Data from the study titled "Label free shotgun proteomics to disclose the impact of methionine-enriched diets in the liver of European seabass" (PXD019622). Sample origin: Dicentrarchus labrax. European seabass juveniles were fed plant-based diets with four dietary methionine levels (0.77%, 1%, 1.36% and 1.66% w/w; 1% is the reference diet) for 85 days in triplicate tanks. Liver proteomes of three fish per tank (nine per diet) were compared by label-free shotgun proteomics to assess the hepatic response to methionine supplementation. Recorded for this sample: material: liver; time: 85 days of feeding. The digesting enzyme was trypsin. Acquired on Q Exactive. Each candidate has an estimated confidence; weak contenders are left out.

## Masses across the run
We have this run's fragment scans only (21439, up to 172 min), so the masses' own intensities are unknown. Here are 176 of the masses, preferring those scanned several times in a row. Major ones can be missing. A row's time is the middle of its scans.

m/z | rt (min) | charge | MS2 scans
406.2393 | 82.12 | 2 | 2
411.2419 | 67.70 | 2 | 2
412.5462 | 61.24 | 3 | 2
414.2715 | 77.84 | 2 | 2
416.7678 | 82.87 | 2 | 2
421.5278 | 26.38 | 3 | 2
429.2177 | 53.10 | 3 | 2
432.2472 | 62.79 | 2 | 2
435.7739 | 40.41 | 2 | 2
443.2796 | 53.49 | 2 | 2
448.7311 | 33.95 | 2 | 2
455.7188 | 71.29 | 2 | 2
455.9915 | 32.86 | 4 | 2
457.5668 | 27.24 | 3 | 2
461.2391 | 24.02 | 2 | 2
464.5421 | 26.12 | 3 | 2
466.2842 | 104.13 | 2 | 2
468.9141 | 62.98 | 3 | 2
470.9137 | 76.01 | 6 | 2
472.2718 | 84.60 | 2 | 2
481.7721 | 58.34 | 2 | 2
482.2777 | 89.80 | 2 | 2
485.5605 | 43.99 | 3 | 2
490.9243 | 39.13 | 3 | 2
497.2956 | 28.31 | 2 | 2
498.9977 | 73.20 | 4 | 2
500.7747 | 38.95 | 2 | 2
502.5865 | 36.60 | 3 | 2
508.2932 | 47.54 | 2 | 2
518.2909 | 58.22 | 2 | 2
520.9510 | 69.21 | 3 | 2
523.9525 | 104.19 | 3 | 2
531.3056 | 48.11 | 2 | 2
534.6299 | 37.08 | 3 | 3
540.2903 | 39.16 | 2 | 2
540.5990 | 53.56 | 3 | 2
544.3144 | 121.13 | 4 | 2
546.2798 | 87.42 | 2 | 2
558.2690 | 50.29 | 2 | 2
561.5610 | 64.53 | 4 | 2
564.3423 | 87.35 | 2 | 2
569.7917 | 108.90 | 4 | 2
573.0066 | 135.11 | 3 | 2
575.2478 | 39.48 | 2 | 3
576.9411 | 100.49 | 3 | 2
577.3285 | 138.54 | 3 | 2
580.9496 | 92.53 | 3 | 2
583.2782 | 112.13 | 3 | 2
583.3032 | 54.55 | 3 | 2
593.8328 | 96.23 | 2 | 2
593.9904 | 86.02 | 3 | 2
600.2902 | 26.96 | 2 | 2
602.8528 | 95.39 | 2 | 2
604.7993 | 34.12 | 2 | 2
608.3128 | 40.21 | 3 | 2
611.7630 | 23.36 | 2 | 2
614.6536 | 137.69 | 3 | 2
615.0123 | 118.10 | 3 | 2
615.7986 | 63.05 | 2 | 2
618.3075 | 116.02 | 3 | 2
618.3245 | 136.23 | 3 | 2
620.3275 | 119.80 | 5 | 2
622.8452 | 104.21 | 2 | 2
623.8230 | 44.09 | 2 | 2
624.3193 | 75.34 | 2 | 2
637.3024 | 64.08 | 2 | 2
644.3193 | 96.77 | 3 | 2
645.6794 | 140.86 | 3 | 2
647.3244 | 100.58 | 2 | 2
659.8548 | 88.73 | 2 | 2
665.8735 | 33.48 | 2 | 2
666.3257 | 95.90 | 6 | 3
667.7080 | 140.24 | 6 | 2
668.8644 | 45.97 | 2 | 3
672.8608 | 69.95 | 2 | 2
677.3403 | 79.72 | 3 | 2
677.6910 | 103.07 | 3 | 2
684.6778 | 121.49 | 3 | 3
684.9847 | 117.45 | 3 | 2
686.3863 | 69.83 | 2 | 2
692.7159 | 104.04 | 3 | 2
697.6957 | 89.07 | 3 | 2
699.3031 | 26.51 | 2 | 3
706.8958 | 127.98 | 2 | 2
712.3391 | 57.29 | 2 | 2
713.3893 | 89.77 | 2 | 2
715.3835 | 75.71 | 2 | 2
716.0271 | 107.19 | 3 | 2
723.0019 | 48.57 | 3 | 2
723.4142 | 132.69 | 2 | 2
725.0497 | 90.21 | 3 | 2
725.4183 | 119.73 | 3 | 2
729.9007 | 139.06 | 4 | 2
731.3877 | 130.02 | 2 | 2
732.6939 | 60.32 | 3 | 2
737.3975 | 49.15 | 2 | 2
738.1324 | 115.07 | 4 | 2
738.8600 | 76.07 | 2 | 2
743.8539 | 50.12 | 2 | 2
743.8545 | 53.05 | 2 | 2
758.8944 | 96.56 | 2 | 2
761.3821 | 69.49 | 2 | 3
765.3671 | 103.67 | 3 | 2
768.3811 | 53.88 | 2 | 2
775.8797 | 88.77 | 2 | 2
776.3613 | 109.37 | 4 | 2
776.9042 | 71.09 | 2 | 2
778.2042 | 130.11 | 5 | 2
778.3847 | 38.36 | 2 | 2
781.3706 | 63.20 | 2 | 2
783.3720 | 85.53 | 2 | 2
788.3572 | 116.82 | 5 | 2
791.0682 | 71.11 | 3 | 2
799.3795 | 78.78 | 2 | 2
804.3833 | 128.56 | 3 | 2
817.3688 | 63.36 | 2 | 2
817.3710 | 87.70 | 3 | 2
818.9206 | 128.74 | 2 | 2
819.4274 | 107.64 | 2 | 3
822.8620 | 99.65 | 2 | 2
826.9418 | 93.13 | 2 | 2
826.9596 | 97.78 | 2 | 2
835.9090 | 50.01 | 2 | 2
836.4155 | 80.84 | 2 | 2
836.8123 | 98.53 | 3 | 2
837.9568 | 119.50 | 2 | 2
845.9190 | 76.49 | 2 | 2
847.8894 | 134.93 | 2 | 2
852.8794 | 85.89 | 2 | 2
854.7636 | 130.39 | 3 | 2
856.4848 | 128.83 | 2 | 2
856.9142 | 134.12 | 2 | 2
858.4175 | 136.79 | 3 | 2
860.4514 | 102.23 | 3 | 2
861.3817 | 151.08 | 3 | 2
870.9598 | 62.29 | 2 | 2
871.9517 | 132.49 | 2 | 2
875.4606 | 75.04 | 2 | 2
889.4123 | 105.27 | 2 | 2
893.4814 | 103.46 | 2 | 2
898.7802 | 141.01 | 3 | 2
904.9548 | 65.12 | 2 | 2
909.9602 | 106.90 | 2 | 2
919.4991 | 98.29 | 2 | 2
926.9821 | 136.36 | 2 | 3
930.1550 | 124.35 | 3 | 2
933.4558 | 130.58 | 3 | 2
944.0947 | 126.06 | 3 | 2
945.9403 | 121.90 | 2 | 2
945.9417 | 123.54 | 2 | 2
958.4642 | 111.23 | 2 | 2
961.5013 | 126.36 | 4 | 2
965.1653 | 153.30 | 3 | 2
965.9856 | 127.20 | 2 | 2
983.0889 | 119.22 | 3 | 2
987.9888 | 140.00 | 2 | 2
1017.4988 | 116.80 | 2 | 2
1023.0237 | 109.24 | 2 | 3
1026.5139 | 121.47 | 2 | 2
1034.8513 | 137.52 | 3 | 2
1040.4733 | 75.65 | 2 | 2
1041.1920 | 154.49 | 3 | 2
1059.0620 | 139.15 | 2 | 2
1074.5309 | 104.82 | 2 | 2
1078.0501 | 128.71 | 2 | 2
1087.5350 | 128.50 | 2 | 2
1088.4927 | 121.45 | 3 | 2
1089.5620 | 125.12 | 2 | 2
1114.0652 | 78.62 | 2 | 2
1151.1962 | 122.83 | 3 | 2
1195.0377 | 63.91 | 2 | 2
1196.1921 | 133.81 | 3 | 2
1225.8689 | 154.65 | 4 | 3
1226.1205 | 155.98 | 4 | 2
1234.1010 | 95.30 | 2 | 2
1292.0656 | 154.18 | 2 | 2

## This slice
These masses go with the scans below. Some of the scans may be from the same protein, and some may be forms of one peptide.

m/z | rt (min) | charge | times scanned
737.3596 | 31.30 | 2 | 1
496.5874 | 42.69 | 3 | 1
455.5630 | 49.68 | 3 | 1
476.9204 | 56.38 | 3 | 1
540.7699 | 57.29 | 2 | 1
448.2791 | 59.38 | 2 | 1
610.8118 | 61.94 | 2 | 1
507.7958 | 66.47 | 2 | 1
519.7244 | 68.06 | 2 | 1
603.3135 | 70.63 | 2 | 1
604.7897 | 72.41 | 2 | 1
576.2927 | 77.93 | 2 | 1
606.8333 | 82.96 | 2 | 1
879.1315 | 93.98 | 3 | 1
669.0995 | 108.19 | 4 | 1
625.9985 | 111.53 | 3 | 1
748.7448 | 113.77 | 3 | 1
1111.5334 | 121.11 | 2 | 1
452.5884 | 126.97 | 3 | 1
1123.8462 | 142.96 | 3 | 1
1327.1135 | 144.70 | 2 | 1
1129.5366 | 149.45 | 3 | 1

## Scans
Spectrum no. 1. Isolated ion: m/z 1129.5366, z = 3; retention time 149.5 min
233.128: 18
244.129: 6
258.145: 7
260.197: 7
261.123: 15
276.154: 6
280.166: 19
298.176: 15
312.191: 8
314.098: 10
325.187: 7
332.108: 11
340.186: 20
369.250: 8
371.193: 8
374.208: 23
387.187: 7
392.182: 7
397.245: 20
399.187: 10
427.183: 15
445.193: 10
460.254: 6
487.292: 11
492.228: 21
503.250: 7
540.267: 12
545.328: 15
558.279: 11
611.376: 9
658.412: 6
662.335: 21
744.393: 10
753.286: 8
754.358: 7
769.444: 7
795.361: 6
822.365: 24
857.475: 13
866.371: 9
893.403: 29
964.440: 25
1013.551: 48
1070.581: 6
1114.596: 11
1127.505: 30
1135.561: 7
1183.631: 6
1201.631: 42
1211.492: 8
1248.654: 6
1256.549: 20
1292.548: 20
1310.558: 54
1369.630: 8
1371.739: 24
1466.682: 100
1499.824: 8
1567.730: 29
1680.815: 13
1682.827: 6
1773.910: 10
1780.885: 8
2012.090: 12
Explained peaks:
- y2 +EK, 276.154
- y4 +SE, 492.228
- y6 +GL, 662.335
- y7 +C[Carbamidomethyl], 822.365
- y8 +A, 893.403
- y9 +A, 964.440
- y10 +Y, 1127.505
- y11 +E, 1256.549
- y12 +L, 1369.630
- y13 +P, 1466.682
- y14 +T, 1567.730
- y15 +L, 1680.815
- b3 +EDS, 332.108
- b4 +I, 445.193
- b5 +L, 558.279
- b10, 1211.492
- b11 +V, 1310.558
- y2-H2O, 258.145
- y3-H2O, 387.187
- b3-H2O, 314.098
- b4-H2O, 427.183
- b5-H2O, 540.267
- b11-H2O, 1292.548
- internal-VPT-H2O, 280.166
- internal-VPT, 298.176
- internal-LTP, 312.191
- internal-PLE, 340.186
- internal-VPTV, 397.245
- internal-PLEY, 503.250
- internal-PTVVLT, 611.376
Likeliest peptide: EDSILC[Carbamidomethyl]DYTNVPTVVLTPLEYAAC[Carbamidomethyl]GLSEEK
Confidence in the match: firm, 99%
Further peaks fit a co-eluting peptide: DIYPYLIQELKPTLSELGISTPEELGIDKL (3+, m/z 1129.94): y2 260.197, b3 392.182, y5 545.328, y6 658.412, y9 1013.551, y10 1114.596, b9 1135.561, y11 1201.631, b10 1248.654, y13 1371.739, y19 2012.090

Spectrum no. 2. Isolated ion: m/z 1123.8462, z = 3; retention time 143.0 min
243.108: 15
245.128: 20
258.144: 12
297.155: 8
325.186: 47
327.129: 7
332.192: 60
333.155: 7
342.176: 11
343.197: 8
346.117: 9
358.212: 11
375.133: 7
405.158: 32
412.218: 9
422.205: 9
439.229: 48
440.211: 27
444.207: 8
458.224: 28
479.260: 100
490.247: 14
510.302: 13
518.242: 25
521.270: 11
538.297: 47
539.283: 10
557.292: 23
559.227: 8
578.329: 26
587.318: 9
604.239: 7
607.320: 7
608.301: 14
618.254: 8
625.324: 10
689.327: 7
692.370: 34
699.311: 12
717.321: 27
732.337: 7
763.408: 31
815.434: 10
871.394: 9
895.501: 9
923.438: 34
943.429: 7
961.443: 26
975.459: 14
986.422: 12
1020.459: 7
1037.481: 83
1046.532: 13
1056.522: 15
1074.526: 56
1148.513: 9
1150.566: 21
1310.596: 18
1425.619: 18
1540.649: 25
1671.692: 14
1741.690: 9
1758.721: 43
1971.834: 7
Explained peaks:
- y3 +GQK, 332.192
- y4 +F, 479.260
- y5 +V, 578.329
- y6 +N, 692.370
- y7 +A, 763.408
- y8 +C[Carbamidomethyl], 923.438
- y9 +N, 1037.481
- y10 +I, 1150.566
- y11 +C[Carbamidomethyl], 1310.596
- y12 +D, 1425.619
- y13 +D, 1540.649
- y14 +M, 1671.692
- y15 +S, 1758.721
- y17 +NV, 1971.834
- y17++, 986.422
- y20++ +PVQ, 1148.513
- b4, 343.197
- b5 +D, 458.224
- b6 +V, 557.292
- b7 +C[Carbamidomethyl], 717.321
- b9 +PF, 961.443
- b10 +I, 1074.526
- y2-NH3, 258.144
- y9-NH3, 1020.459
- y15-NH3, 1741.690
- b4-H2O, 325.186
- b5-H2O, 440.211
- b6-H2O, 539.283
- b7-H2O, 699.311
- b9-H2O, 943.429
- b10-H2O, 1056.522
- a7, 689.327
- a10, 1046.532
- internal-QN, 243.108
- internal-PF, 245.128
- internal-FGQ, 333.155
- internal-VQN, 342.176
- internal-NC[Carbamidomethyl]A, 346.117
- internal-PFI, 358.212
- internal-DVC[Carbamidomethyl], 375.133
- internal-C[Carbamidomethyl]PF, 405.158
- internal-PVQN, 439.229
- internal-C[Carbamidomethyl]PFI, 518.242
- internal-PVQNV, 538.297
Likeliest peptide: TGALDVC[Carbamidomethyl]PFIPVQNVSMDDC[Carbamidomethyl]INC[Carbamidomethyl]ANVFGQK
Confidence in the match: firm, 99%

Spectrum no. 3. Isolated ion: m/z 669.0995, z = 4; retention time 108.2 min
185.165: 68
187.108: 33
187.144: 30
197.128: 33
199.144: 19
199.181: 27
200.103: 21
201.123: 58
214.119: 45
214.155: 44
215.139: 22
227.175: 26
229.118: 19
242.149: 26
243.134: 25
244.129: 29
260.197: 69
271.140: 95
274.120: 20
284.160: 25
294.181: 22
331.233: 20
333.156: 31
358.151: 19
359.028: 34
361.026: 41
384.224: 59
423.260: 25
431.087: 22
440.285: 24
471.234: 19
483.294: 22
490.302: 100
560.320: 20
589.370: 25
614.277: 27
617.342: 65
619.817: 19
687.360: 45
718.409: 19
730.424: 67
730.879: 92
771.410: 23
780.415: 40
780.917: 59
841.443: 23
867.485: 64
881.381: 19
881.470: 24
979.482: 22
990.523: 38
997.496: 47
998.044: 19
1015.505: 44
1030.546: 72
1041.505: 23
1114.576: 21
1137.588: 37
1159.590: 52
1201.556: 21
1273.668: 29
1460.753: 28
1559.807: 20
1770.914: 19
Explained peaks:
- y2 +LK, 260.197
- y3 +Y, 423.260
- y4 +H, 560.320
- y5 +G, 617.342
- y6 +L, 730.424
- y7 +H, 867.485
- y8 +Y, 1030.546
- y9 +E, 1159.590
- y11++ +TL, 687.360
- y12 +S, 1460.753
- y12++, 730.879
- y13 +V, 1559.807
- y13++, 780.415
- b3 +AAQ, 271.140
- b4 +L, 384.224
- b5 +V, 483.294
- b8 +DKD, 841.443
- b10 +SS, 1015.505
- b11 +V, 1114.576
- y13-H2O++, 771.410
- b10-H2O, 997.496
- internal-SV, 187.108
- internal-TL-CO, 187.144
- internal-TL-H2O, 197.128
- internal-VV, 199.144
- internal-AQ, 200.103
- internal-QL-CO, 214.155
- internal-TL, 215.139
- internal-QL, 242.149
- internal-LE, 243.134
- internal-DK, 244.129
- internal-GHY, 358.151
- internal-YHLG, 471.234
- y13++ isotope, 780.917
Likeliest peptide: AAQLVDKDSSVVSTLEYHLGHYLK
Confidence in the match: firm, 99%

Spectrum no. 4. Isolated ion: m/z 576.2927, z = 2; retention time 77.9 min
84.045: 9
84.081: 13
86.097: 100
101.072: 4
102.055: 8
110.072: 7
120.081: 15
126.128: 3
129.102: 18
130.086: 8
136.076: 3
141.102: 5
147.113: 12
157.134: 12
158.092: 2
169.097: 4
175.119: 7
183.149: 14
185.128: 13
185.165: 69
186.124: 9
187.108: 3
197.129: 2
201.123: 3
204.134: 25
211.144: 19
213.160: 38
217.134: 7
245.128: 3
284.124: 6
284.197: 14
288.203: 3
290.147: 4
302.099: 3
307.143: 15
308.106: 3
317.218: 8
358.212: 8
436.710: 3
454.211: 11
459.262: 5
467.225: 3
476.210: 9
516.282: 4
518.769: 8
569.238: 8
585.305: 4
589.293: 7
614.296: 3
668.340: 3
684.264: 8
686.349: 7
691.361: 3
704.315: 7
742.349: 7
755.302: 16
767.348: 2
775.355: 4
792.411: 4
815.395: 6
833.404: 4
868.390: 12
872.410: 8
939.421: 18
Explained peaks:
- y1 +K, 147.113
- y2 +C[Carbamidomethyl], 307.143
- y3 +F, 454.211
- y4 +D, 569.238
- y5 +D, 684.264
- y6 +A, 755.302
- y7 +L, 868.390
- y8 +A, 939.421
- b2 +VI, 213.160
- b3 +A, 284.197
- y1-H2O, 129.102
- y1-NH3, 130.086
- a2, 185.165
- internal-IA-CO, 157.134
- internal-IA, 185.128
- internal-ADD, 302.099
- internal-FC[Carbamidomethyl], 308.106
- imm. K-NH3, 84.081
- imm. L/I, 86.097
- imm. F, 120.081
Likeliest peptide: VIALADDFC[Carbamidomethyl]K
Confidence in the match: firm, 99%

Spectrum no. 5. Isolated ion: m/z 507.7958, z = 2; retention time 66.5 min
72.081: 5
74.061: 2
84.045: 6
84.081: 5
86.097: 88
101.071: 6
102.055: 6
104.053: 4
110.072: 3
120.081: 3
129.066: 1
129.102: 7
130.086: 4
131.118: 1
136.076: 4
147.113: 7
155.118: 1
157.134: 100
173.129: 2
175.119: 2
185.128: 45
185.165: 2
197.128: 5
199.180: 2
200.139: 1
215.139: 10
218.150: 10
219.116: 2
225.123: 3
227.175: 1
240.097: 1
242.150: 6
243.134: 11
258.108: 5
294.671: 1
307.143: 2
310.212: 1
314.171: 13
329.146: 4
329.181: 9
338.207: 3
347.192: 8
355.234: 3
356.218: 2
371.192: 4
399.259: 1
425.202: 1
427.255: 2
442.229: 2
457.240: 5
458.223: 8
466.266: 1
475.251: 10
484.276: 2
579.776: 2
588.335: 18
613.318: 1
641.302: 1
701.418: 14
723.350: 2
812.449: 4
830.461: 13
Explained peaks:
- y1 +K, 147.113
- y2 +A, 218.150
- y3 +E, 347.192
- y4 +Q, 475.251
- y5 +L, 588.335
- y5++, 294.671
- y6 +L, 701.418
- y7 +E, 830.461
- b2 +AL, 185.128
- b3 +E, 314.171
- b4 +L, 427.255
- y1-H2O, 129.102
- y1-NH3, 130.086
- y2-H2O, 200.139
- y3-H2O, 329.181
- y4-H2O, 457.240
- y4-NH3, 458.223
- y7-H2O, 812.449
- a2, 157.134
- a4, 399.259
- internal-LL-CO, 199.180
- internal-LE-CO, 215.139
- internal-LE-H2O, 225.123
- internal-LL, 227.175
- internal-QE-H2O, 240.097
- internal-LQ, 242.150
- internal-LE, 243.134
- internal-QE, 258.108
- internal-QEA, 329.146
- internal-LEL-H2O, 338.207
- internal-LLQ, 355.234
- internal-LEL, 356.218
- internal-LQE, 371.192
- internal-LQEA, 442.229
- internal-ELLQ, 484.276
- imm. E-H2O, 84.045
- imm. K-NH3, 84.081
- imm. L/I, 86.097
- imm. Q, 101.071
- imm. E, 102.055
Likeliest peptide: ALELLQEAK
Confidence in the match: firm, 99%

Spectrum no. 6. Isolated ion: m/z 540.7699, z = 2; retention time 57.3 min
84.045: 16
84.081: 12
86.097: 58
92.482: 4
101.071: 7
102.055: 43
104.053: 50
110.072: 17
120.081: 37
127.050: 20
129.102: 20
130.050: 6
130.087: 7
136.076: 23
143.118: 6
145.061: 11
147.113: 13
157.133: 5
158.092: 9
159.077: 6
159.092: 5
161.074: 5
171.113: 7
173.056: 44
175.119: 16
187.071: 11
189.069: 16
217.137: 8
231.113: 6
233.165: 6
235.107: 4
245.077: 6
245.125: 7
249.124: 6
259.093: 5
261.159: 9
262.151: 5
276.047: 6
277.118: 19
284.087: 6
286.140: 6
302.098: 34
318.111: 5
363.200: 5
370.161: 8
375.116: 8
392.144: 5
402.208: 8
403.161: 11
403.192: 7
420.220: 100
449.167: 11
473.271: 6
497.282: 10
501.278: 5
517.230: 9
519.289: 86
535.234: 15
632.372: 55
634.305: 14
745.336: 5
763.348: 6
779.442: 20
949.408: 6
Explained peaks:
- y1 +R, 175.119
- y2 +S, 262.151
- y3 +T, 363.200
- y4 +G, 420.220
- y5 +V, 519.289
- y6 +L, 632.372
- y7 +F, 779.442
- b2 +GD, 173.056
- b3 +E, 302.098
- b4 +F, 449.167
- y1-NH3, 158.092
- y2-NH3, 245.125
- y4-H2O, 402.208
- y4-NH3, 403.192
- y5-H2O, 501.278
- b3-H2O, 284.087
- a2, 145.061
- internal-GT, 159.077
- internal-FL-CO, 233.165
- internal-DE, 245.077
- internal-EF-CO, 249.124
- internal-FL, 261.159
- internal-EF, 277.118
- internal-DEF, 392.144
- imm. E-H2O, 84.045
- imm. L/I, 86.097
- imm. E, 102.055
- imm. F, 120.081
Likeliest peptide: GDEFLVGTSR
Confidence in the match: firm, 99%

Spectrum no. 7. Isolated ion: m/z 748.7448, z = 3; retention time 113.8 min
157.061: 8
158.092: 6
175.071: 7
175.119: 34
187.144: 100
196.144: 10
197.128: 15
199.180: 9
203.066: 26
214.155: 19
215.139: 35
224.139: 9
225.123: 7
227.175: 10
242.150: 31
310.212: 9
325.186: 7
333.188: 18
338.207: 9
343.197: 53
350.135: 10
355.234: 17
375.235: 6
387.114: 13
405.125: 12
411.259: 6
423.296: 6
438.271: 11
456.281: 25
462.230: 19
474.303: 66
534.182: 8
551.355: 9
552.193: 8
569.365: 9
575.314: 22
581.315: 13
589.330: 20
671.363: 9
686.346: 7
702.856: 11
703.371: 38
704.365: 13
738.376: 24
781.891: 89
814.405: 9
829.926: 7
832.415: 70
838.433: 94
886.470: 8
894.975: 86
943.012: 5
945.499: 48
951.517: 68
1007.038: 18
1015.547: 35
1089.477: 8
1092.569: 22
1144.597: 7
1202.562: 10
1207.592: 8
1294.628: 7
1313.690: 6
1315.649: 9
Explained peaks:
- y1 +R, 175.119
- y3 +SL, 375.235
- y4 +V, 474.303
- y5 +D, 589.330
- y10++, 581.315
- y12++ +NE, 702.856
- y13++ +A, 738.376
- y14++ +S, 781.891
- y15++ +L, 838.433
- y16++ +L, 894.975
- y17++ +L, 951.517
- y18++ +Q, 1015.547
- b2 +TL, 215.139
- b3 +Q, 343.197
- b4 +L, 456.281
- b5 +L, 569.365
- y1-NH3, 158.092
- y6-H2O, 686.346
- y10-NH3, 1144.597
- y15-NH3++, 829.926
- y16-NH3++, 886.470
- y17-NH3++, 943.012
- y18-NH3++, 1007.038
- b2-H2O, 197.128
- b3-H2O, 325.186
- b4-H2O, 438.271
- b5-H2O, 551.355
- a2, 187.144
- internal-LL-CO, 199.180
- internal-LQ-CO, 214.155
- internal-LL, 227.175
- internal-LQ, 242.150
- internal-LQL, 355.234
Likeliest peptide: TLQLLLSANESTLRDDVSLR
Confidence in the match: firm, 99%

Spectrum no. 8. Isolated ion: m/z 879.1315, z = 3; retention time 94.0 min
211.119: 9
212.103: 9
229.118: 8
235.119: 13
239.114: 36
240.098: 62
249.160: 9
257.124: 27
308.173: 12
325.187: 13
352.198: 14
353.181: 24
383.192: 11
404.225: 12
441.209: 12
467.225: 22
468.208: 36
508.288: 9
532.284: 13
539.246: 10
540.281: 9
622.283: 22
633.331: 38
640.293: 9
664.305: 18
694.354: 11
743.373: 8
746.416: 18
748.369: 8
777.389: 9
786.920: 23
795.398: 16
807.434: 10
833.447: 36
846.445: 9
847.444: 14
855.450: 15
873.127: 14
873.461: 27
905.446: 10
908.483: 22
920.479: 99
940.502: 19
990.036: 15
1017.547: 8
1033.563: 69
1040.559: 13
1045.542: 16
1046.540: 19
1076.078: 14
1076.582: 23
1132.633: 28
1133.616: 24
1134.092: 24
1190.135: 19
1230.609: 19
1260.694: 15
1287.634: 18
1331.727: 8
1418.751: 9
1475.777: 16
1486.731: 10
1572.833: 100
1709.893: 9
Explained peaks:
- y3 +TQR, 404.225
- y4 +Q, 532.284
- y5 +T, 633.331
- y6 +L, 746.416
- y7 +S, 833.447
- y8 +S, 920.479
- y9 +L, 1033.563
- y10 +V, 1132.633
- y11 +Q, 1260.694
- y12 +A, 1331.727
- y13 +S, 1418.751
- y14 +G, 1475.777
- y15 +P, 1572.833
- y15++, 786.920
- y16 +H, 1709.893
- y16++, 855.450
- y18++ +GI, 940.502
- y19++ +V, 990.036
- y20++ +T, 1040.559
- y21++ +A, 1076.078
- y23++ +LD, 1190.135
- b2 +QQ, 257.124
- y16-H2O++, 846.445
- b2-H2O, 239.114
- b2-NH3, 240.098
- b3-H2O, 352.198
- b3-NH3, 353.181
- b4-H2O, 467.225
- b4-NH3, 468.208
- b5-NH3, 539.246
- b6-NH3, 640.293
- b8-H2O, 795.398
- b9-H2O, 908.483
- b10-H2O, 1045.542
- b13-NH3, 1287.634
- b15-NH3, 1486.731
- b15-H2O++, 743.373
- prec-H2O+++, 873.127
- prec-NH3+++, 873.461
- internal-LD, 229.118
- internal-HP, 235.119
- internal-GIH, 308.173
- internal-PGSAQ, 441.209
- internal-PGSAQV, 540.281
- b10-H2O isotope, 1046.540
- y21++ isotope, 1076.582
Likeliest peptide: QQLDATVGIHPGSAQVLSSLTQTQR
Confidence in the match: firm, 99%
Further peaks fit a co-eluting peptide: YIYDKC[Carbamidomethyl]PAVAAVGPVEQLPDYNR (3+, m/z 880.10): y5 664.305, y6 777.389, y7 905.446, y10 1230.609

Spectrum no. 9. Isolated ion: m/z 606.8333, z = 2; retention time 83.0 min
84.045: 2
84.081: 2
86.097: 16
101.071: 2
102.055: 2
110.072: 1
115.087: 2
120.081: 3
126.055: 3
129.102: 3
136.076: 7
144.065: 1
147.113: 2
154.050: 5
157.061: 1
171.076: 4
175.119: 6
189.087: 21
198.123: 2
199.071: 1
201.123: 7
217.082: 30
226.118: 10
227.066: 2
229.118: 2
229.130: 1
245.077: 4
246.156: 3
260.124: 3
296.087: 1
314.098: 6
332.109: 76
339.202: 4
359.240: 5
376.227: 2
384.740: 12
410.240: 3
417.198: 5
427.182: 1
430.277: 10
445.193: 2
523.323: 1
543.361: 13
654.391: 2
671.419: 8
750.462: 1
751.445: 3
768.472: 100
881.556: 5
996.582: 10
Explained peaks:
- y1 +R, 175.119
- y2 +A, 246.156
- y3 +L, 359.240
- y4 +A, 430.277
- y5 +L, 543.361
- y6 +Q, 671.419
- y7 +P, 768.472
- y7++, 384.740
- y8 +L, 881.556
- y9 +D, 996.582
- b2 +SE, 217.082
- b3 +D, 332.109
- b4 +L, 445.193
- y2-NH3, 229.130
- y6-NH3, 654.391
- y7-NH3, 751.445
- y7-NH3++, 376.227
- b2-H2O, 199.071
- b3-H2O, 314.098
- b4-H2O, 427.182
- a2, 189.087
- a4, 417.198
- internal-PQ-CO, 198.123
- internal-DL-CO, 201.123
- internal-PQ, 226.118
- internal-ED-H2O, 227.066
- internal-DL, 229.118
- internal-ED, 245.077
- internal-LPQ, 339.202
- internal-PQLA, 410.240
- internal-PQLAL, 523.323
- imm. E-H2O, 84.045
- imm. L/I, 86.097
- imm. Q, 101.071
- imm. E, 102.055
Likeliest peptide: SEDLPQLALAR
Confidence in the match: firm, 99%

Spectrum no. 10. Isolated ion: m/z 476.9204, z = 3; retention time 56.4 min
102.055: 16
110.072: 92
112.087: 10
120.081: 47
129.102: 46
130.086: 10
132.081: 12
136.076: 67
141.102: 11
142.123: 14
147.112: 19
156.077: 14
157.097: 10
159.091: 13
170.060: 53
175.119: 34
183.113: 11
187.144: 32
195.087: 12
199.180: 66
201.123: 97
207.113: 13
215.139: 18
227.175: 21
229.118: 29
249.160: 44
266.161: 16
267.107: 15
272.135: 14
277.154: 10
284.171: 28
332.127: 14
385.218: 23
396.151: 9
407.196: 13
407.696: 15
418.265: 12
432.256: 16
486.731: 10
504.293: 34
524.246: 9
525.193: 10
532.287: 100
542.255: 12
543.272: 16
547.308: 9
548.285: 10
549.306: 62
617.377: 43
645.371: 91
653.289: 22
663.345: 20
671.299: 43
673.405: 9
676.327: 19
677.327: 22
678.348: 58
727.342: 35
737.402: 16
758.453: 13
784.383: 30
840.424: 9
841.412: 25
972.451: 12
Explained peaks:
- y1 +K, 147.112
- y2 +H, 284.171
- y3++ +E, 207.113
- y4 +E, 542.255
- y5 +E, 671.299
- y6 +L, 784.383
- b2 +DR, 272.135
- b3 +L, 385.218
- b4 +F, 532.287
- b5 +I, 645.371
- b6 +L, 758.453
- y1-H2O, 129.102
- y1-NH3, 130.086
- y2-H2O, 266.161
- y4-H2O, 524.246
- y5-H2O, 653.289
- a4, 504.293
- a5, 617.377
- internal-EEH, 396.151
- internal-EEEH, 525.193
- imm. E, 102.055
- imm. H, 110.072
- imm. R-NH3, 112.087
- imm. F, 120.081
Likeliest peptide: DRLFILEEEHK
Confidence in the match: firm, 99%

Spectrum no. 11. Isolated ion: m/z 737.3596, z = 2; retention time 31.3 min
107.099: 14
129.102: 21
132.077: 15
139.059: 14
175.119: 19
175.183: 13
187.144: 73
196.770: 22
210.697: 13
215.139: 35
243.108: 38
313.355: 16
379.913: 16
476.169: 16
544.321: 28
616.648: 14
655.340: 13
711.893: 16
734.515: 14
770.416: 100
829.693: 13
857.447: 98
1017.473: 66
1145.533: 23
Explained peaks:
- y1 +R, 175.119
- y4 +LQQ, 544.321
- y6 +PE, 770.416
- y7 +S, 857.447
- y8 +C[Carbamidomethyl], 1017.473
- y9 +Q, 1145.533
- b2 +TL, 215.139
- a2, 187.144
- internal-NQ, 243.108
Likeliest peptide: TLNQC[Carbamidomethyl]SPELQQR
Confidence in the match: firm, 99%

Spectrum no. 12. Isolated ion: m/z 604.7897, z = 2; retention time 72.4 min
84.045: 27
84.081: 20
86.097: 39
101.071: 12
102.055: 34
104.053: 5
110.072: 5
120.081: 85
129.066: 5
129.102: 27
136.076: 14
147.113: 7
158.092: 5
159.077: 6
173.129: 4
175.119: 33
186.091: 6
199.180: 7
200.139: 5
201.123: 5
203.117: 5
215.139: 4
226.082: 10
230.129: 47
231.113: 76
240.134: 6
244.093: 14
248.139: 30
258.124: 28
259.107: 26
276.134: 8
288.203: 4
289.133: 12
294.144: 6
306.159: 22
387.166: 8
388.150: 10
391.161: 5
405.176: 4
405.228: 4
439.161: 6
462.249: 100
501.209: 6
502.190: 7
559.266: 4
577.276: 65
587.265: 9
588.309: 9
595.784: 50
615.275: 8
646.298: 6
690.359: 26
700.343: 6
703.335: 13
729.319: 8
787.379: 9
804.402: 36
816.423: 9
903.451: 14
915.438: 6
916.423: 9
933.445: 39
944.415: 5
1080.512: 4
Explained peaks:
- y1 +R, 175.119
- y2 +M, 306.159
- y3 +V, 405.228
- y4 +G, 462.249
- y5 +D, 577.276
- y6 +L, 690.359
- y7 +N, 804.402
- y8 +E, 933.445
- y9 +F, 1080.512
- b2 +QF, 276.134
- b3 +E, 405.176
- y1-NH3, 158.092
- y2-NH3, 289.133
- y5-H2O, 559.266
- y7-NH3, 787.379
- y8-H2O, 915.438
- y8-NH3, 916.423
- b2-H2O, 258.124
- b2-NH3, 259.107
- b3-H2O, 387.166
- b3-NH3, 388.150
- b4-H2O, 501.209
- b4-NH3, 502.190
- b5-NH3, 615.275
- b6-H2O, 729.319
- a1, 101.071
- a2, 248.139
- prec-H2O++, 595.784
- internal-EN-H2O, 226.082
- internal-EN, 244.093
- internal-FEN, 391.161
- imm. E-H2O, 84.045
- imm. L/I, 86.097
- imm. E, 102.055
- imm. M, 104.053
- imm. F, 120.081
Likeliest peptide: QFENLDGVMR
Confidence in the match: firm, 99%

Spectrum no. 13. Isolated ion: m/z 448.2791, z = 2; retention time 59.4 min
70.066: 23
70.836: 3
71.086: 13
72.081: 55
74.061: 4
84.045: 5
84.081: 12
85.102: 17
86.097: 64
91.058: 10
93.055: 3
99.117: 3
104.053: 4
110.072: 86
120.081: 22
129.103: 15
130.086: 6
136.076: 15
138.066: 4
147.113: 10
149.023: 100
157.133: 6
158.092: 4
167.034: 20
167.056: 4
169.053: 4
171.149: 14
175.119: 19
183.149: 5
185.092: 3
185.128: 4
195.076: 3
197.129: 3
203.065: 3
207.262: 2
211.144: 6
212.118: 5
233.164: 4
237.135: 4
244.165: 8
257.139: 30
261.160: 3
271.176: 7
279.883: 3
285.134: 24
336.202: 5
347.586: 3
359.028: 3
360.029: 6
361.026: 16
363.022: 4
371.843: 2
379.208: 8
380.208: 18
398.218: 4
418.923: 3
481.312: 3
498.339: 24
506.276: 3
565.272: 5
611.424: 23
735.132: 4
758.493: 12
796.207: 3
Explained peaks:
- y1 +R, 175.119
- y4 +PII, 498.339
- y5 +L, 611.424
- y6 +F, 758.493
- b2 +HF, 285.134
- b3 +L, 398.218
- y1-NH3, 158.092
- y2-NH3, 271.176
- y4-NH3, 481.312
- b3-H2O, 380.208
- a2, 257.139
- internal-LP-CO, 183.149
- internal-LP, 211.144
- internal-FL-CO, 233.164
- internal-FL, 261.160
- imm. P, 70.066
- imm. L/I, 86.097
- imm. H, 110.072
- imm. F, 120.081
Likeliest peptide: HFLPIIR
Confidence in the match: good, 90%

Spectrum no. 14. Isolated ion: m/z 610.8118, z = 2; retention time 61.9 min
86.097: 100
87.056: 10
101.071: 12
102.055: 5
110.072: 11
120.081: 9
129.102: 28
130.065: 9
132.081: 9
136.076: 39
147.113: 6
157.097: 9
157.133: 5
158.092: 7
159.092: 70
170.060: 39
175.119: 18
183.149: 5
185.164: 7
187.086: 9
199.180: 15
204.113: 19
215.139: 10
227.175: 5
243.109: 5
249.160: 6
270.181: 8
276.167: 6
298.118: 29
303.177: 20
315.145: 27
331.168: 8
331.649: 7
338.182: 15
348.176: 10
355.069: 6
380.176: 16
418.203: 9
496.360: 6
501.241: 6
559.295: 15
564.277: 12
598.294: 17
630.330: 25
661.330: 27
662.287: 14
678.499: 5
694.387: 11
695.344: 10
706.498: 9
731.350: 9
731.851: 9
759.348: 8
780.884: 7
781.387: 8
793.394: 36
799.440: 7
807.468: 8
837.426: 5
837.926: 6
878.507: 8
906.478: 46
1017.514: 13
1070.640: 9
Explained peaks:
- y1 +R, 175.119
- y5, 559.295
- y6 +A, 630.330
- y7 +Y, 793.394
- y8 +L, 906.478
- b2 +WQ, 315.145
- y1-NH3, 158.092
- y9-NH3, 1017.514
- b2-NH3, 298.118
- internal-QN, 243.109
- imm. L/I, 86.097
- imm. N, 87.056
- imm. Q, 101.071
- imm. Y, 136.076
- imm. W, 159.092
Likeliest peptide: WQLYAAQNAR
Confidence in the match: firm, 99%

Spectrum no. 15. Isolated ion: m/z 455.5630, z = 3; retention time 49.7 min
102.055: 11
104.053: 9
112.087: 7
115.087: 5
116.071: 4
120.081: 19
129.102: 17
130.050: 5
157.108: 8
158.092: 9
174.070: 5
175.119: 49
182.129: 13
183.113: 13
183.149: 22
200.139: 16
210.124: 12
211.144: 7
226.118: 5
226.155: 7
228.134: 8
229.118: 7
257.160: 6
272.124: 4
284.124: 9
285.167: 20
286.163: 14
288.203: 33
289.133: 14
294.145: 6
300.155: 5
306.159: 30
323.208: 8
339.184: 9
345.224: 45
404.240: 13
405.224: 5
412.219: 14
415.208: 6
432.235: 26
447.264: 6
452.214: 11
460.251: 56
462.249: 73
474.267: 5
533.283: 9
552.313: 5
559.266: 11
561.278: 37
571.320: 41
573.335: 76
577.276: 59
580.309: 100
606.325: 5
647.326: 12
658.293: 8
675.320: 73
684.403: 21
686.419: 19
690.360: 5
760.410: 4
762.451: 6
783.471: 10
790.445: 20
Relative to scan 12, the neutral mass is about 156.10 Da heavier. Recurring here: that scan's y1, y2, y3, y4, y5 and y6. Shifted by that mass: that scan's b2 to 432.235 (b3 here), b3 to 561.278 (b4 here).
Explained peaks:
- y1 +R, 175.119
- y2 +M, 306.159
- y3 +V, 405.224
- y4 +G, 462.249
- y5 +D, 577.276
- y6 +L, 690.360
- b2 +RQ, 285.167
- b3 +F, 432.235
- b4 +E, 561.278
- b5 +N, 675.320
- y1-H2O, 157.108
- y1-NH3, 158.092
- y2-NH3, 289.133
- y5-H2O, 559.266
- b3-NH3, 415.208
- b5-NH3, 658.293
- a3, 404.240
- a4, 533.283
- a5, 647.326
- internal-DGV, 272.124
- imm. E, 102.055
- imm. M, 104.053
- imm. R-NH3, 112.087
- imm. F, 120.081
Likeliest peptide: RQFENLDGVMR
Confidence in the match: firm, 99%
Further peaks fit a co-eluting peptide: QVLPADLR (2+, m/z 456.27): b2 228.134, y2 288.203, y4 474.267, y5 571.320, y6 684.403, y7 783.471

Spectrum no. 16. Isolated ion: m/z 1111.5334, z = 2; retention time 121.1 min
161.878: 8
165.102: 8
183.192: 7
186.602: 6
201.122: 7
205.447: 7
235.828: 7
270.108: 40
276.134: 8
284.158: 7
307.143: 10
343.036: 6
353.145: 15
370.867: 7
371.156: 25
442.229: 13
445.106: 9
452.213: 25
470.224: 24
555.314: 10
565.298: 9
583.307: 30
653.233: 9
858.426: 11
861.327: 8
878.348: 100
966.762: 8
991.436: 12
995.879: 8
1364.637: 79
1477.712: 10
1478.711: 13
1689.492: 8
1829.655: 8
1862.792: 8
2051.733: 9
Explained peaks:
- y2 +C[Carbamidomethyl]K, 307.143
- y5 +C[Carbamidomethyl]GE, 653.233
- y7 +PQ, 878.348
- y8 +I, 991.436
- y11 +PLY, 1364.637
- y12 +I, 1477.712
- b2 +FQ, 276.134
- b8, 858.426
- y7-NH3, 861.327
- internal-TV, 201.122
- internal-PGD, 270.108
- internal-PGDT, 371.156
- internal-PGDTV, 470.224
- internal-PGDTVI, 583.307
- y12 isotope, 1478.711
Likeliest peptide: FQPGDTVIPLYIPQC[Carbamidomethyl]GEC[Carbamidomethyl]K
Confidence in the match: good, 90%

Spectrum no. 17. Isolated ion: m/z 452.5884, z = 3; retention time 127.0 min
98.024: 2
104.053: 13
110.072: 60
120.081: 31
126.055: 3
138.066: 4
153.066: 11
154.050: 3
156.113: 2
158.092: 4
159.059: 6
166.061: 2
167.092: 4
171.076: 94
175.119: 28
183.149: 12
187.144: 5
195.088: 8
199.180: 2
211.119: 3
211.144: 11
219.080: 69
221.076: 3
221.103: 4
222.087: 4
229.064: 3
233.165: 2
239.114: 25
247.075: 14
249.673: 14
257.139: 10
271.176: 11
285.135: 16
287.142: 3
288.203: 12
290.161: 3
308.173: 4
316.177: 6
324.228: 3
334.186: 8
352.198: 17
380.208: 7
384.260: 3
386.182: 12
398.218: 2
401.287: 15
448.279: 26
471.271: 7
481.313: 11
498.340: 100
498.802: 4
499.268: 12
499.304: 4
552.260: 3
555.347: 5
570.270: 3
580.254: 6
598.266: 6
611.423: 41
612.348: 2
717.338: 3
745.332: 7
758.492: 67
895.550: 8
Relative to scan 13, this peptide measures about 460.20 Da heavier. The peaks in common include that scan's y1, y4, y5 and y6. Moved by the same mass: that scan's b2 to 745.332 (b6 here).
Explained peaks:
- y1 +R, 175.119
- y2 +I, 288.203
- y3 +I, 401.287
- y4 +P, 498.340
- y4++, 249.673
- y5 +L, 611.423
- y6 +F, 758.492
- y7 +H, 895.550
- y7++, 448.279
- y8++ +T, 498.802
- y9++ +L, 555.347
- b2 +DM, 247.075
- b5 +LTH, 598.266
- b6 +F, 745.332
- y1-NH3, 158.092
- y2-NH3, 271.176
- y3-NH3, 384.260
- y4-NH3, 481.313
- y10-NH3++, 612.348
- b2-H2O, 229.064
- b5-H2O, 580.254
- a2, 219.080
- a5, 570.270
- a6, 717.338
- internal-LP-CO, 183.149
- internal-TH-CO, 211.119
- internal-LP, 211.144
- internal-TH-H2O, 221.103
- internal-TH, 239.114
- internal-HF-CO, 257.139
- internal-HF, 285.135
- internal-LPI, 324.228
- internal-LTH-H2O, 334.186
- internal-LTH, 352.198
- internal-THF, 386.182
- internal-HFL, 398.218
- internal-LTHF, 499.268
- imm. M, 104.053
- imm. H, 110.072
- imm. F, 120.081
- y8++ isotope, 499.304
Likeliest peptide: DMLTHFLPIIR
Confidence in the match: firm, 99%

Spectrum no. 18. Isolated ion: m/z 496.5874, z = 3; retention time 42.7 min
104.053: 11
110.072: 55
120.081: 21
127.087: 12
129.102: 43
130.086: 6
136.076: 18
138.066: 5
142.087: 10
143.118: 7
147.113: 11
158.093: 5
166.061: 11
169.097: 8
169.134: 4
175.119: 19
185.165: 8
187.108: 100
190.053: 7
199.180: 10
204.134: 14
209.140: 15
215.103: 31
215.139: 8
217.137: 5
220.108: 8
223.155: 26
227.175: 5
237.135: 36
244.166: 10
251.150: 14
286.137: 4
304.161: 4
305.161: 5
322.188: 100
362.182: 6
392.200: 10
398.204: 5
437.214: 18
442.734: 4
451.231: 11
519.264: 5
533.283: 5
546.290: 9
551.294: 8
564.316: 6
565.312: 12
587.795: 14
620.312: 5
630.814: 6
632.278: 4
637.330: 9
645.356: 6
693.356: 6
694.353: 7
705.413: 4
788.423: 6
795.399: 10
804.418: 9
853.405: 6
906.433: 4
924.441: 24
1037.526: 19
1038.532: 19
Explained peaks:
- y1 +R, 175.119
- y2 +F, 322.188
- y3 +D, 437.214
- y4 +K, 565.312
- y5 +E, 694.353
- y6 +T, 795.399
- y6++, 398.204
- y7 +E, 924.441
- y8 +I, 1037.526
- y8++, 519.264
- y9++ +H, 587.795
- y9+++, 392.200
- y10++ +V, 637.330
- b2 +DV, 215.103
- b4 +VH, 451.231
- b5 +I, 564.316
- b6 +E, 693.356
- y1-NH3, 158.093
- y2-NH3, 305.161
- y7-H2O, 906.433
- a2, 187.108
- internal-VH-CO, 209.140
- internal-HI-CO, 223.155
- internal-VH, 237.135
- internal-HI, 251.150
- imm. H, 110.072
- imm. F, 120.081
- y8 isotope, 1038.532
Likeliest peptide: DVVHIETEKDFR
Confidence in the match: firm, 99%

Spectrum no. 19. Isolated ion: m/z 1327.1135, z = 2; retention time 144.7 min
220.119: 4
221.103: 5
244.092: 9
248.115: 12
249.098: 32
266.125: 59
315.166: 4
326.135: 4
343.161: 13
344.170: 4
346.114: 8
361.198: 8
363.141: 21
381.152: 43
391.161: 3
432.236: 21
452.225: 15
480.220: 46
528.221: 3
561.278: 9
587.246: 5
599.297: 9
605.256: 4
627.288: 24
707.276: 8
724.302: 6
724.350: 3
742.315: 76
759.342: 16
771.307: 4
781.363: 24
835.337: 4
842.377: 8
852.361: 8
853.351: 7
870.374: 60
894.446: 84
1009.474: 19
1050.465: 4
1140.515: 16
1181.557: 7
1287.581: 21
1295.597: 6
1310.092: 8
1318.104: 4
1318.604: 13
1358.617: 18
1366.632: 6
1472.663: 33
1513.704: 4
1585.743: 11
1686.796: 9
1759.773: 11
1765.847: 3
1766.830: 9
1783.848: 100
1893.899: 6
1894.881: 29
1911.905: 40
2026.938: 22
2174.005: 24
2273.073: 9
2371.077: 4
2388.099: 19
Explained peaks:
- y2 +WR, 361.198
- y3 +A, 432.236
- y4 +E, 561.278
- y6 +GY, 781.363
- y7 +L, 894.446
- y8 +D, 1009.474
- y9 +M, 1140.515
- y10 +F, 1287.581
- y11 +A, 1358.617
- y12 +N, 1472.663
- y13 +L, 1585.743
- y14 +T, 1686.796
- y15 +P, 1783.848
- y16 +Q, 1911.905
- y17 +D, 2026.938
- y18 +F, 2174.005
- y19 +V, 2273.073
- y20 +D, 2388.099
- b2 +HQ, 266.125
- b3 +D, 381.152
- b4 +V, 480.220
- b5 +F, 627.288
- b6 +D, 742.315
- b7 +Q, 870.374
- b10 +PTL, 1181.557
- b11 +N, 1295.597
- b12 +A, 1366.632
- b13 +F, 1513.704
- b15 +MD, 1759.773
- y2-NH3, 344.170
- y15-H2O, 1765.847
- y15-NH3, 1766.830
- y16-H2O, 1893.899
- y16-NH3, 1894.881
- y20-NH3, 2371.077
- b2-H2O, 248.115
- b2-NH3, 249.098
- b3-H2O, 363.141
- b6-H2O, 724.302
- b7-H2O, 852.361
- b7-NH3, 853.351
- b9-H2O, 1050.465
- a4, 452.225
- a5, 599.297
- a7, 842.377
- prec-H2O++, 1318.104
- prec-NH3++, 1318.604
- internal-QD, 244.092
- internal-QDV, 343.161
- internal-FDQ, 391.161
Likeliest peptide: HQDVFDQPTLNAFMDLGYEAWR
Confidence in the match: firm, 99%

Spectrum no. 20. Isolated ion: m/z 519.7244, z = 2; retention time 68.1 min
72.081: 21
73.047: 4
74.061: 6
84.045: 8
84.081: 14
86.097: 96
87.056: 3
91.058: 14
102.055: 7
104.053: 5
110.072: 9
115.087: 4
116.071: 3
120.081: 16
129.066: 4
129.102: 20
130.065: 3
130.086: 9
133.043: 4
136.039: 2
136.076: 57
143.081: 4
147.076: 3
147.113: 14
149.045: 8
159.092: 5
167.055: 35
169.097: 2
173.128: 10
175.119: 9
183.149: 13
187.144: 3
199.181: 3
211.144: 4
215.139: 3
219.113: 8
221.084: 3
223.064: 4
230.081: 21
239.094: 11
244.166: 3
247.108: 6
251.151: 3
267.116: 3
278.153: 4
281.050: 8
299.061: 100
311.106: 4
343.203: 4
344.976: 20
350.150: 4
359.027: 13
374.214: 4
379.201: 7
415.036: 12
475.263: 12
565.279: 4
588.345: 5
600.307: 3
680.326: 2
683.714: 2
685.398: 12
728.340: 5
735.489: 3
Explained peaks:
- y1 +K, 147.113
- y2 +M, 278.153
- y3 +T, 379.201
- y4 +W, 565.279
- y5 +Y, 728.340
- b2 +YM[Oxidation], 311.106
- y1-H2O, 129.102
- y1-NH3, 130.086
- b2-CH4SO, 247.108
- imm. T, 74.061
- imm. K-NH3, 84.081
- imm. M, 104.053
- imm. Y, 136.076
- imm. W, 159.092
Likeliest peptide: YM[Oxidation]YWTMK
Confidence in the match: firm, 99%

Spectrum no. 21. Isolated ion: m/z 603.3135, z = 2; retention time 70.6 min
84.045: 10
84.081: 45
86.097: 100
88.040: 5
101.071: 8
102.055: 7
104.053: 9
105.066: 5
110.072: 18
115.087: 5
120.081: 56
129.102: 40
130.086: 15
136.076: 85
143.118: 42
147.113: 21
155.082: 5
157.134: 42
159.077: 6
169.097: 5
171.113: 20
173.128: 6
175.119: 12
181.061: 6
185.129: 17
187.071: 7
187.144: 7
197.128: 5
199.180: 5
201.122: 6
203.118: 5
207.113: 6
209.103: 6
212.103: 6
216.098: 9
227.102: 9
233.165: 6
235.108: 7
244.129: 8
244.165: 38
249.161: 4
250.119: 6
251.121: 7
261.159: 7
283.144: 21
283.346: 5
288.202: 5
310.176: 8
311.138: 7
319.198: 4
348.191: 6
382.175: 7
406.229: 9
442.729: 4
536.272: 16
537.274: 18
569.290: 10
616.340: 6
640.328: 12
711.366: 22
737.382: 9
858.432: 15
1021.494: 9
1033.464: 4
Explained peaks:
- y1 +K, 147.113
- y3 +TA, 319.198
- y4 +S, 406.229
- y5 +Y, 569.290
- y6 +A, 640.328
- y7 +A, 711.366
- y8 +F, 858.432
- y9 +Y, 1021.494
- b2 +AI, 185.129
- b3 +Y, 348.191
- y1-H2O, 129.102
- y1-NH3, 130.086
- y2-NH3, 201.122
- a2, 157.134
- internal-AY-CO, 207.113
- internal-AY, 235.108
- internal-YF-CO, 283.144
- internal-YF, 311.138
- internal-YFA, 382.175
- imm. K-NH3, 84.081
- imm. L/I, 86.097
- imm. F, 120.081
- imm. Y, 136.076
Likeliest peptide: AIYFAAYSTAK
Confidence in the match: firm, 99%

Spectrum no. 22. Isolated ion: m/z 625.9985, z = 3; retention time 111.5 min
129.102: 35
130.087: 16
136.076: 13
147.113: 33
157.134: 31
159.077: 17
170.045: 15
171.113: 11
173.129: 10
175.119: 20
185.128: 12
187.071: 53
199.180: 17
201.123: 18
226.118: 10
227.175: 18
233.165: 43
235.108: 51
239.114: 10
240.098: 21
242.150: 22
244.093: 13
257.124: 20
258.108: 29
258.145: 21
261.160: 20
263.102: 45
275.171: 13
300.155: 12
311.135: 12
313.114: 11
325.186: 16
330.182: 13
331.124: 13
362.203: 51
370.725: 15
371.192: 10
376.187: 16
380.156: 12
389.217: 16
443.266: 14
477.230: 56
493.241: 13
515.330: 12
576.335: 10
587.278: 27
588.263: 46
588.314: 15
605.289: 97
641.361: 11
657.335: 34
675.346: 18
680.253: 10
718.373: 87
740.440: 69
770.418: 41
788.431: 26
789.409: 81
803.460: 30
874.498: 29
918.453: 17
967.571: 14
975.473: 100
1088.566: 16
Explained peaks:
- y1 +K, 147.113
- y2 +Q, 275.171
- y3 +S, 362.203
- y4 +D, 477.230
- y5 +Q, 605.289
- y6 +I, 718.373
- y7 +A, 789.409
- y8 +E, 918.453
- y9 +G, 975.473
- y10 +L, 1088.566
- b2 +FL, 261.160
- b3 +Q, 389.217
- b5 +QA, 588.314
- b6 +S, 675.346
- b7 +L, 788.431
- y1-H2O, 129.102
- y1-NH3, 130.087
- y2-NH3, 258.145
- y5-H2O, 587.278
- y5-NH3, 588.263
- b6-H2O, 657.335
- b7-H2O, 770.418
- a2, 233.165
- internal-AI-CO, 157.134
- internal-AS, 159.077
- internal-LG, 171.113
- internal-SL-CO, 173.129
- internal-AI, 185.128
- internal-GE, 187.071
- internal-LL-CO, 199.180
- internal-SL, 201.123
- internal-LL, 227.175
- internal-GEA-H2O, 240.098
- internal-LQ, 242.150
- internal-QD, 244.093
- internal-QQ, 257.124
- internal-GEA, 258.108
- internal-LGE, 300.155
- internal-QDS-H2O, 313.114
- internal-QDS, 331.124
- internal-LGEA, 371.192
Likeliest peptide: FLQQASLLGEAIQDSQK
Confidence in the match: firm, 99%

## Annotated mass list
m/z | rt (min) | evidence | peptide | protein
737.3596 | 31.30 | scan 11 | TLNQC[Carbamidomethyl]SPELQQR | cbr1
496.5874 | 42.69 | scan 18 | DVVHIETEKDFR | pdia5
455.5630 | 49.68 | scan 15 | RQFENLDGVMR | ftcd
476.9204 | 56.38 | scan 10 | DRLFILEEEHK | ftcd
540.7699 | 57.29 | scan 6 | GDEFLVGTSR | Echinoderm microtubule-associated protein-like 4 (A0A8P4GBP2)
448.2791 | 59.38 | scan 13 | HFLPIIR | cbr1
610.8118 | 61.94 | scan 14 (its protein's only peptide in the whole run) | WQLYAAQNAR | clptm1 (rests on one peptide)
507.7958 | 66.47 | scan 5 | ALELLQEAK | ftcd
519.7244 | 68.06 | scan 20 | YM[Oxidation]YWTMK | fah
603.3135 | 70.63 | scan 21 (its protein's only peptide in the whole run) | AIYFAAYSTAK | Solute carrier family 25 member 36-A (A0A8P4PWT6) (rests on one peptide)
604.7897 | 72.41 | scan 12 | QFENLDGVMR | ftcd
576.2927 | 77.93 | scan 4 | VIALADDFC[Carbamidomethyl]K | Echinoderm microtubule-associated protein-like 4 (A0A8P4GBP2)
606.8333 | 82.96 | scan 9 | SEDLPQLALAR | prss59
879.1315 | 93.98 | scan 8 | QQLDATVGIHPGSAQVLSSLTQTQR | Thioredoxin reductase 1, cytoplasmic (A0A8P4K6V0)
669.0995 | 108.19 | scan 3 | AAQLVDKDSSVVSTLEYHLGHYLK | ncln
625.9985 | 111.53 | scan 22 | FLQQASLLGEAIQDSQK | Thioredoxin reductase 1, cytoplasmic (A0A8P4K6V0)
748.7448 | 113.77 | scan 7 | TLQLLLSANESTLRDDVSLR | fah
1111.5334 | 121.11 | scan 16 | FQPGDTVIPLYIPQC[Carbamidomethyl]GEC[Carbamidomethyl]K | a variant or close relative of S-(hydroxymethyl)glutathione dehydrogenase (A0A8C4IBH8)
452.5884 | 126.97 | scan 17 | DMLTHFLPIIR | cbr1
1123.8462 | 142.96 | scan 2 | TGALDVC[Carbamidomethyl]PFIPVQNVSMDDC[Carbamidomethyl]INC[Carbamidomethyl]ANVFGQK | ftcd
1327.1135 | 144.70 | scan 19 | HQDVFDQPTLNAFMDLGYEAWR | fah
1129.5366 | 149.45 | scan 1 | EDSILC[Carbamidomethyl]DYTNVPTVVLTPLEYAAC[Carbamidomethyl]GLSEEK | Thioredoxin reductase 1, cytoplasmic (A0A8P4K6V0)

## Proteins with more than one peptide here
- Scans 1, 8 and 22: 3 peptides of Thioredoxin reductase 1, cytoplasmic (LOC127358961, A0A8P4K6V0). These scans cover residues 78-94, 384-413 and 487-511 of its 522 residues.
- Scans 2, 5, 10, 12 and 15: 5 peptides of Formimidoyltransferase-cyclodeaminase (ftcd, A0A8C4H032). These scans cover residues 91-120, 295-305, 387-397 and 523-531 of its 545 residues.
- Scans 4 and 6: 2 peptides of Echinoderm microtubule-associated protein-like 4 (LOC127361214, A0A8P4GBP2). These scans cover residues 585-594 and 825-834 of its 997 residues.
- Scans 7, 19 and 20: 3 peptides of Fumarylacetoacetase (fah, A0A8C4E9U9). These scans cover residues 79-100, 105-124 and 341-347 of its 438 residues.
- Scans 11, 13 and 17: 3 peptides of carbonyl reductase (NADPH) (cbr1, A0A1L2DSA5). These scans cover residues 118-128 and 144-155 of its 275 residues.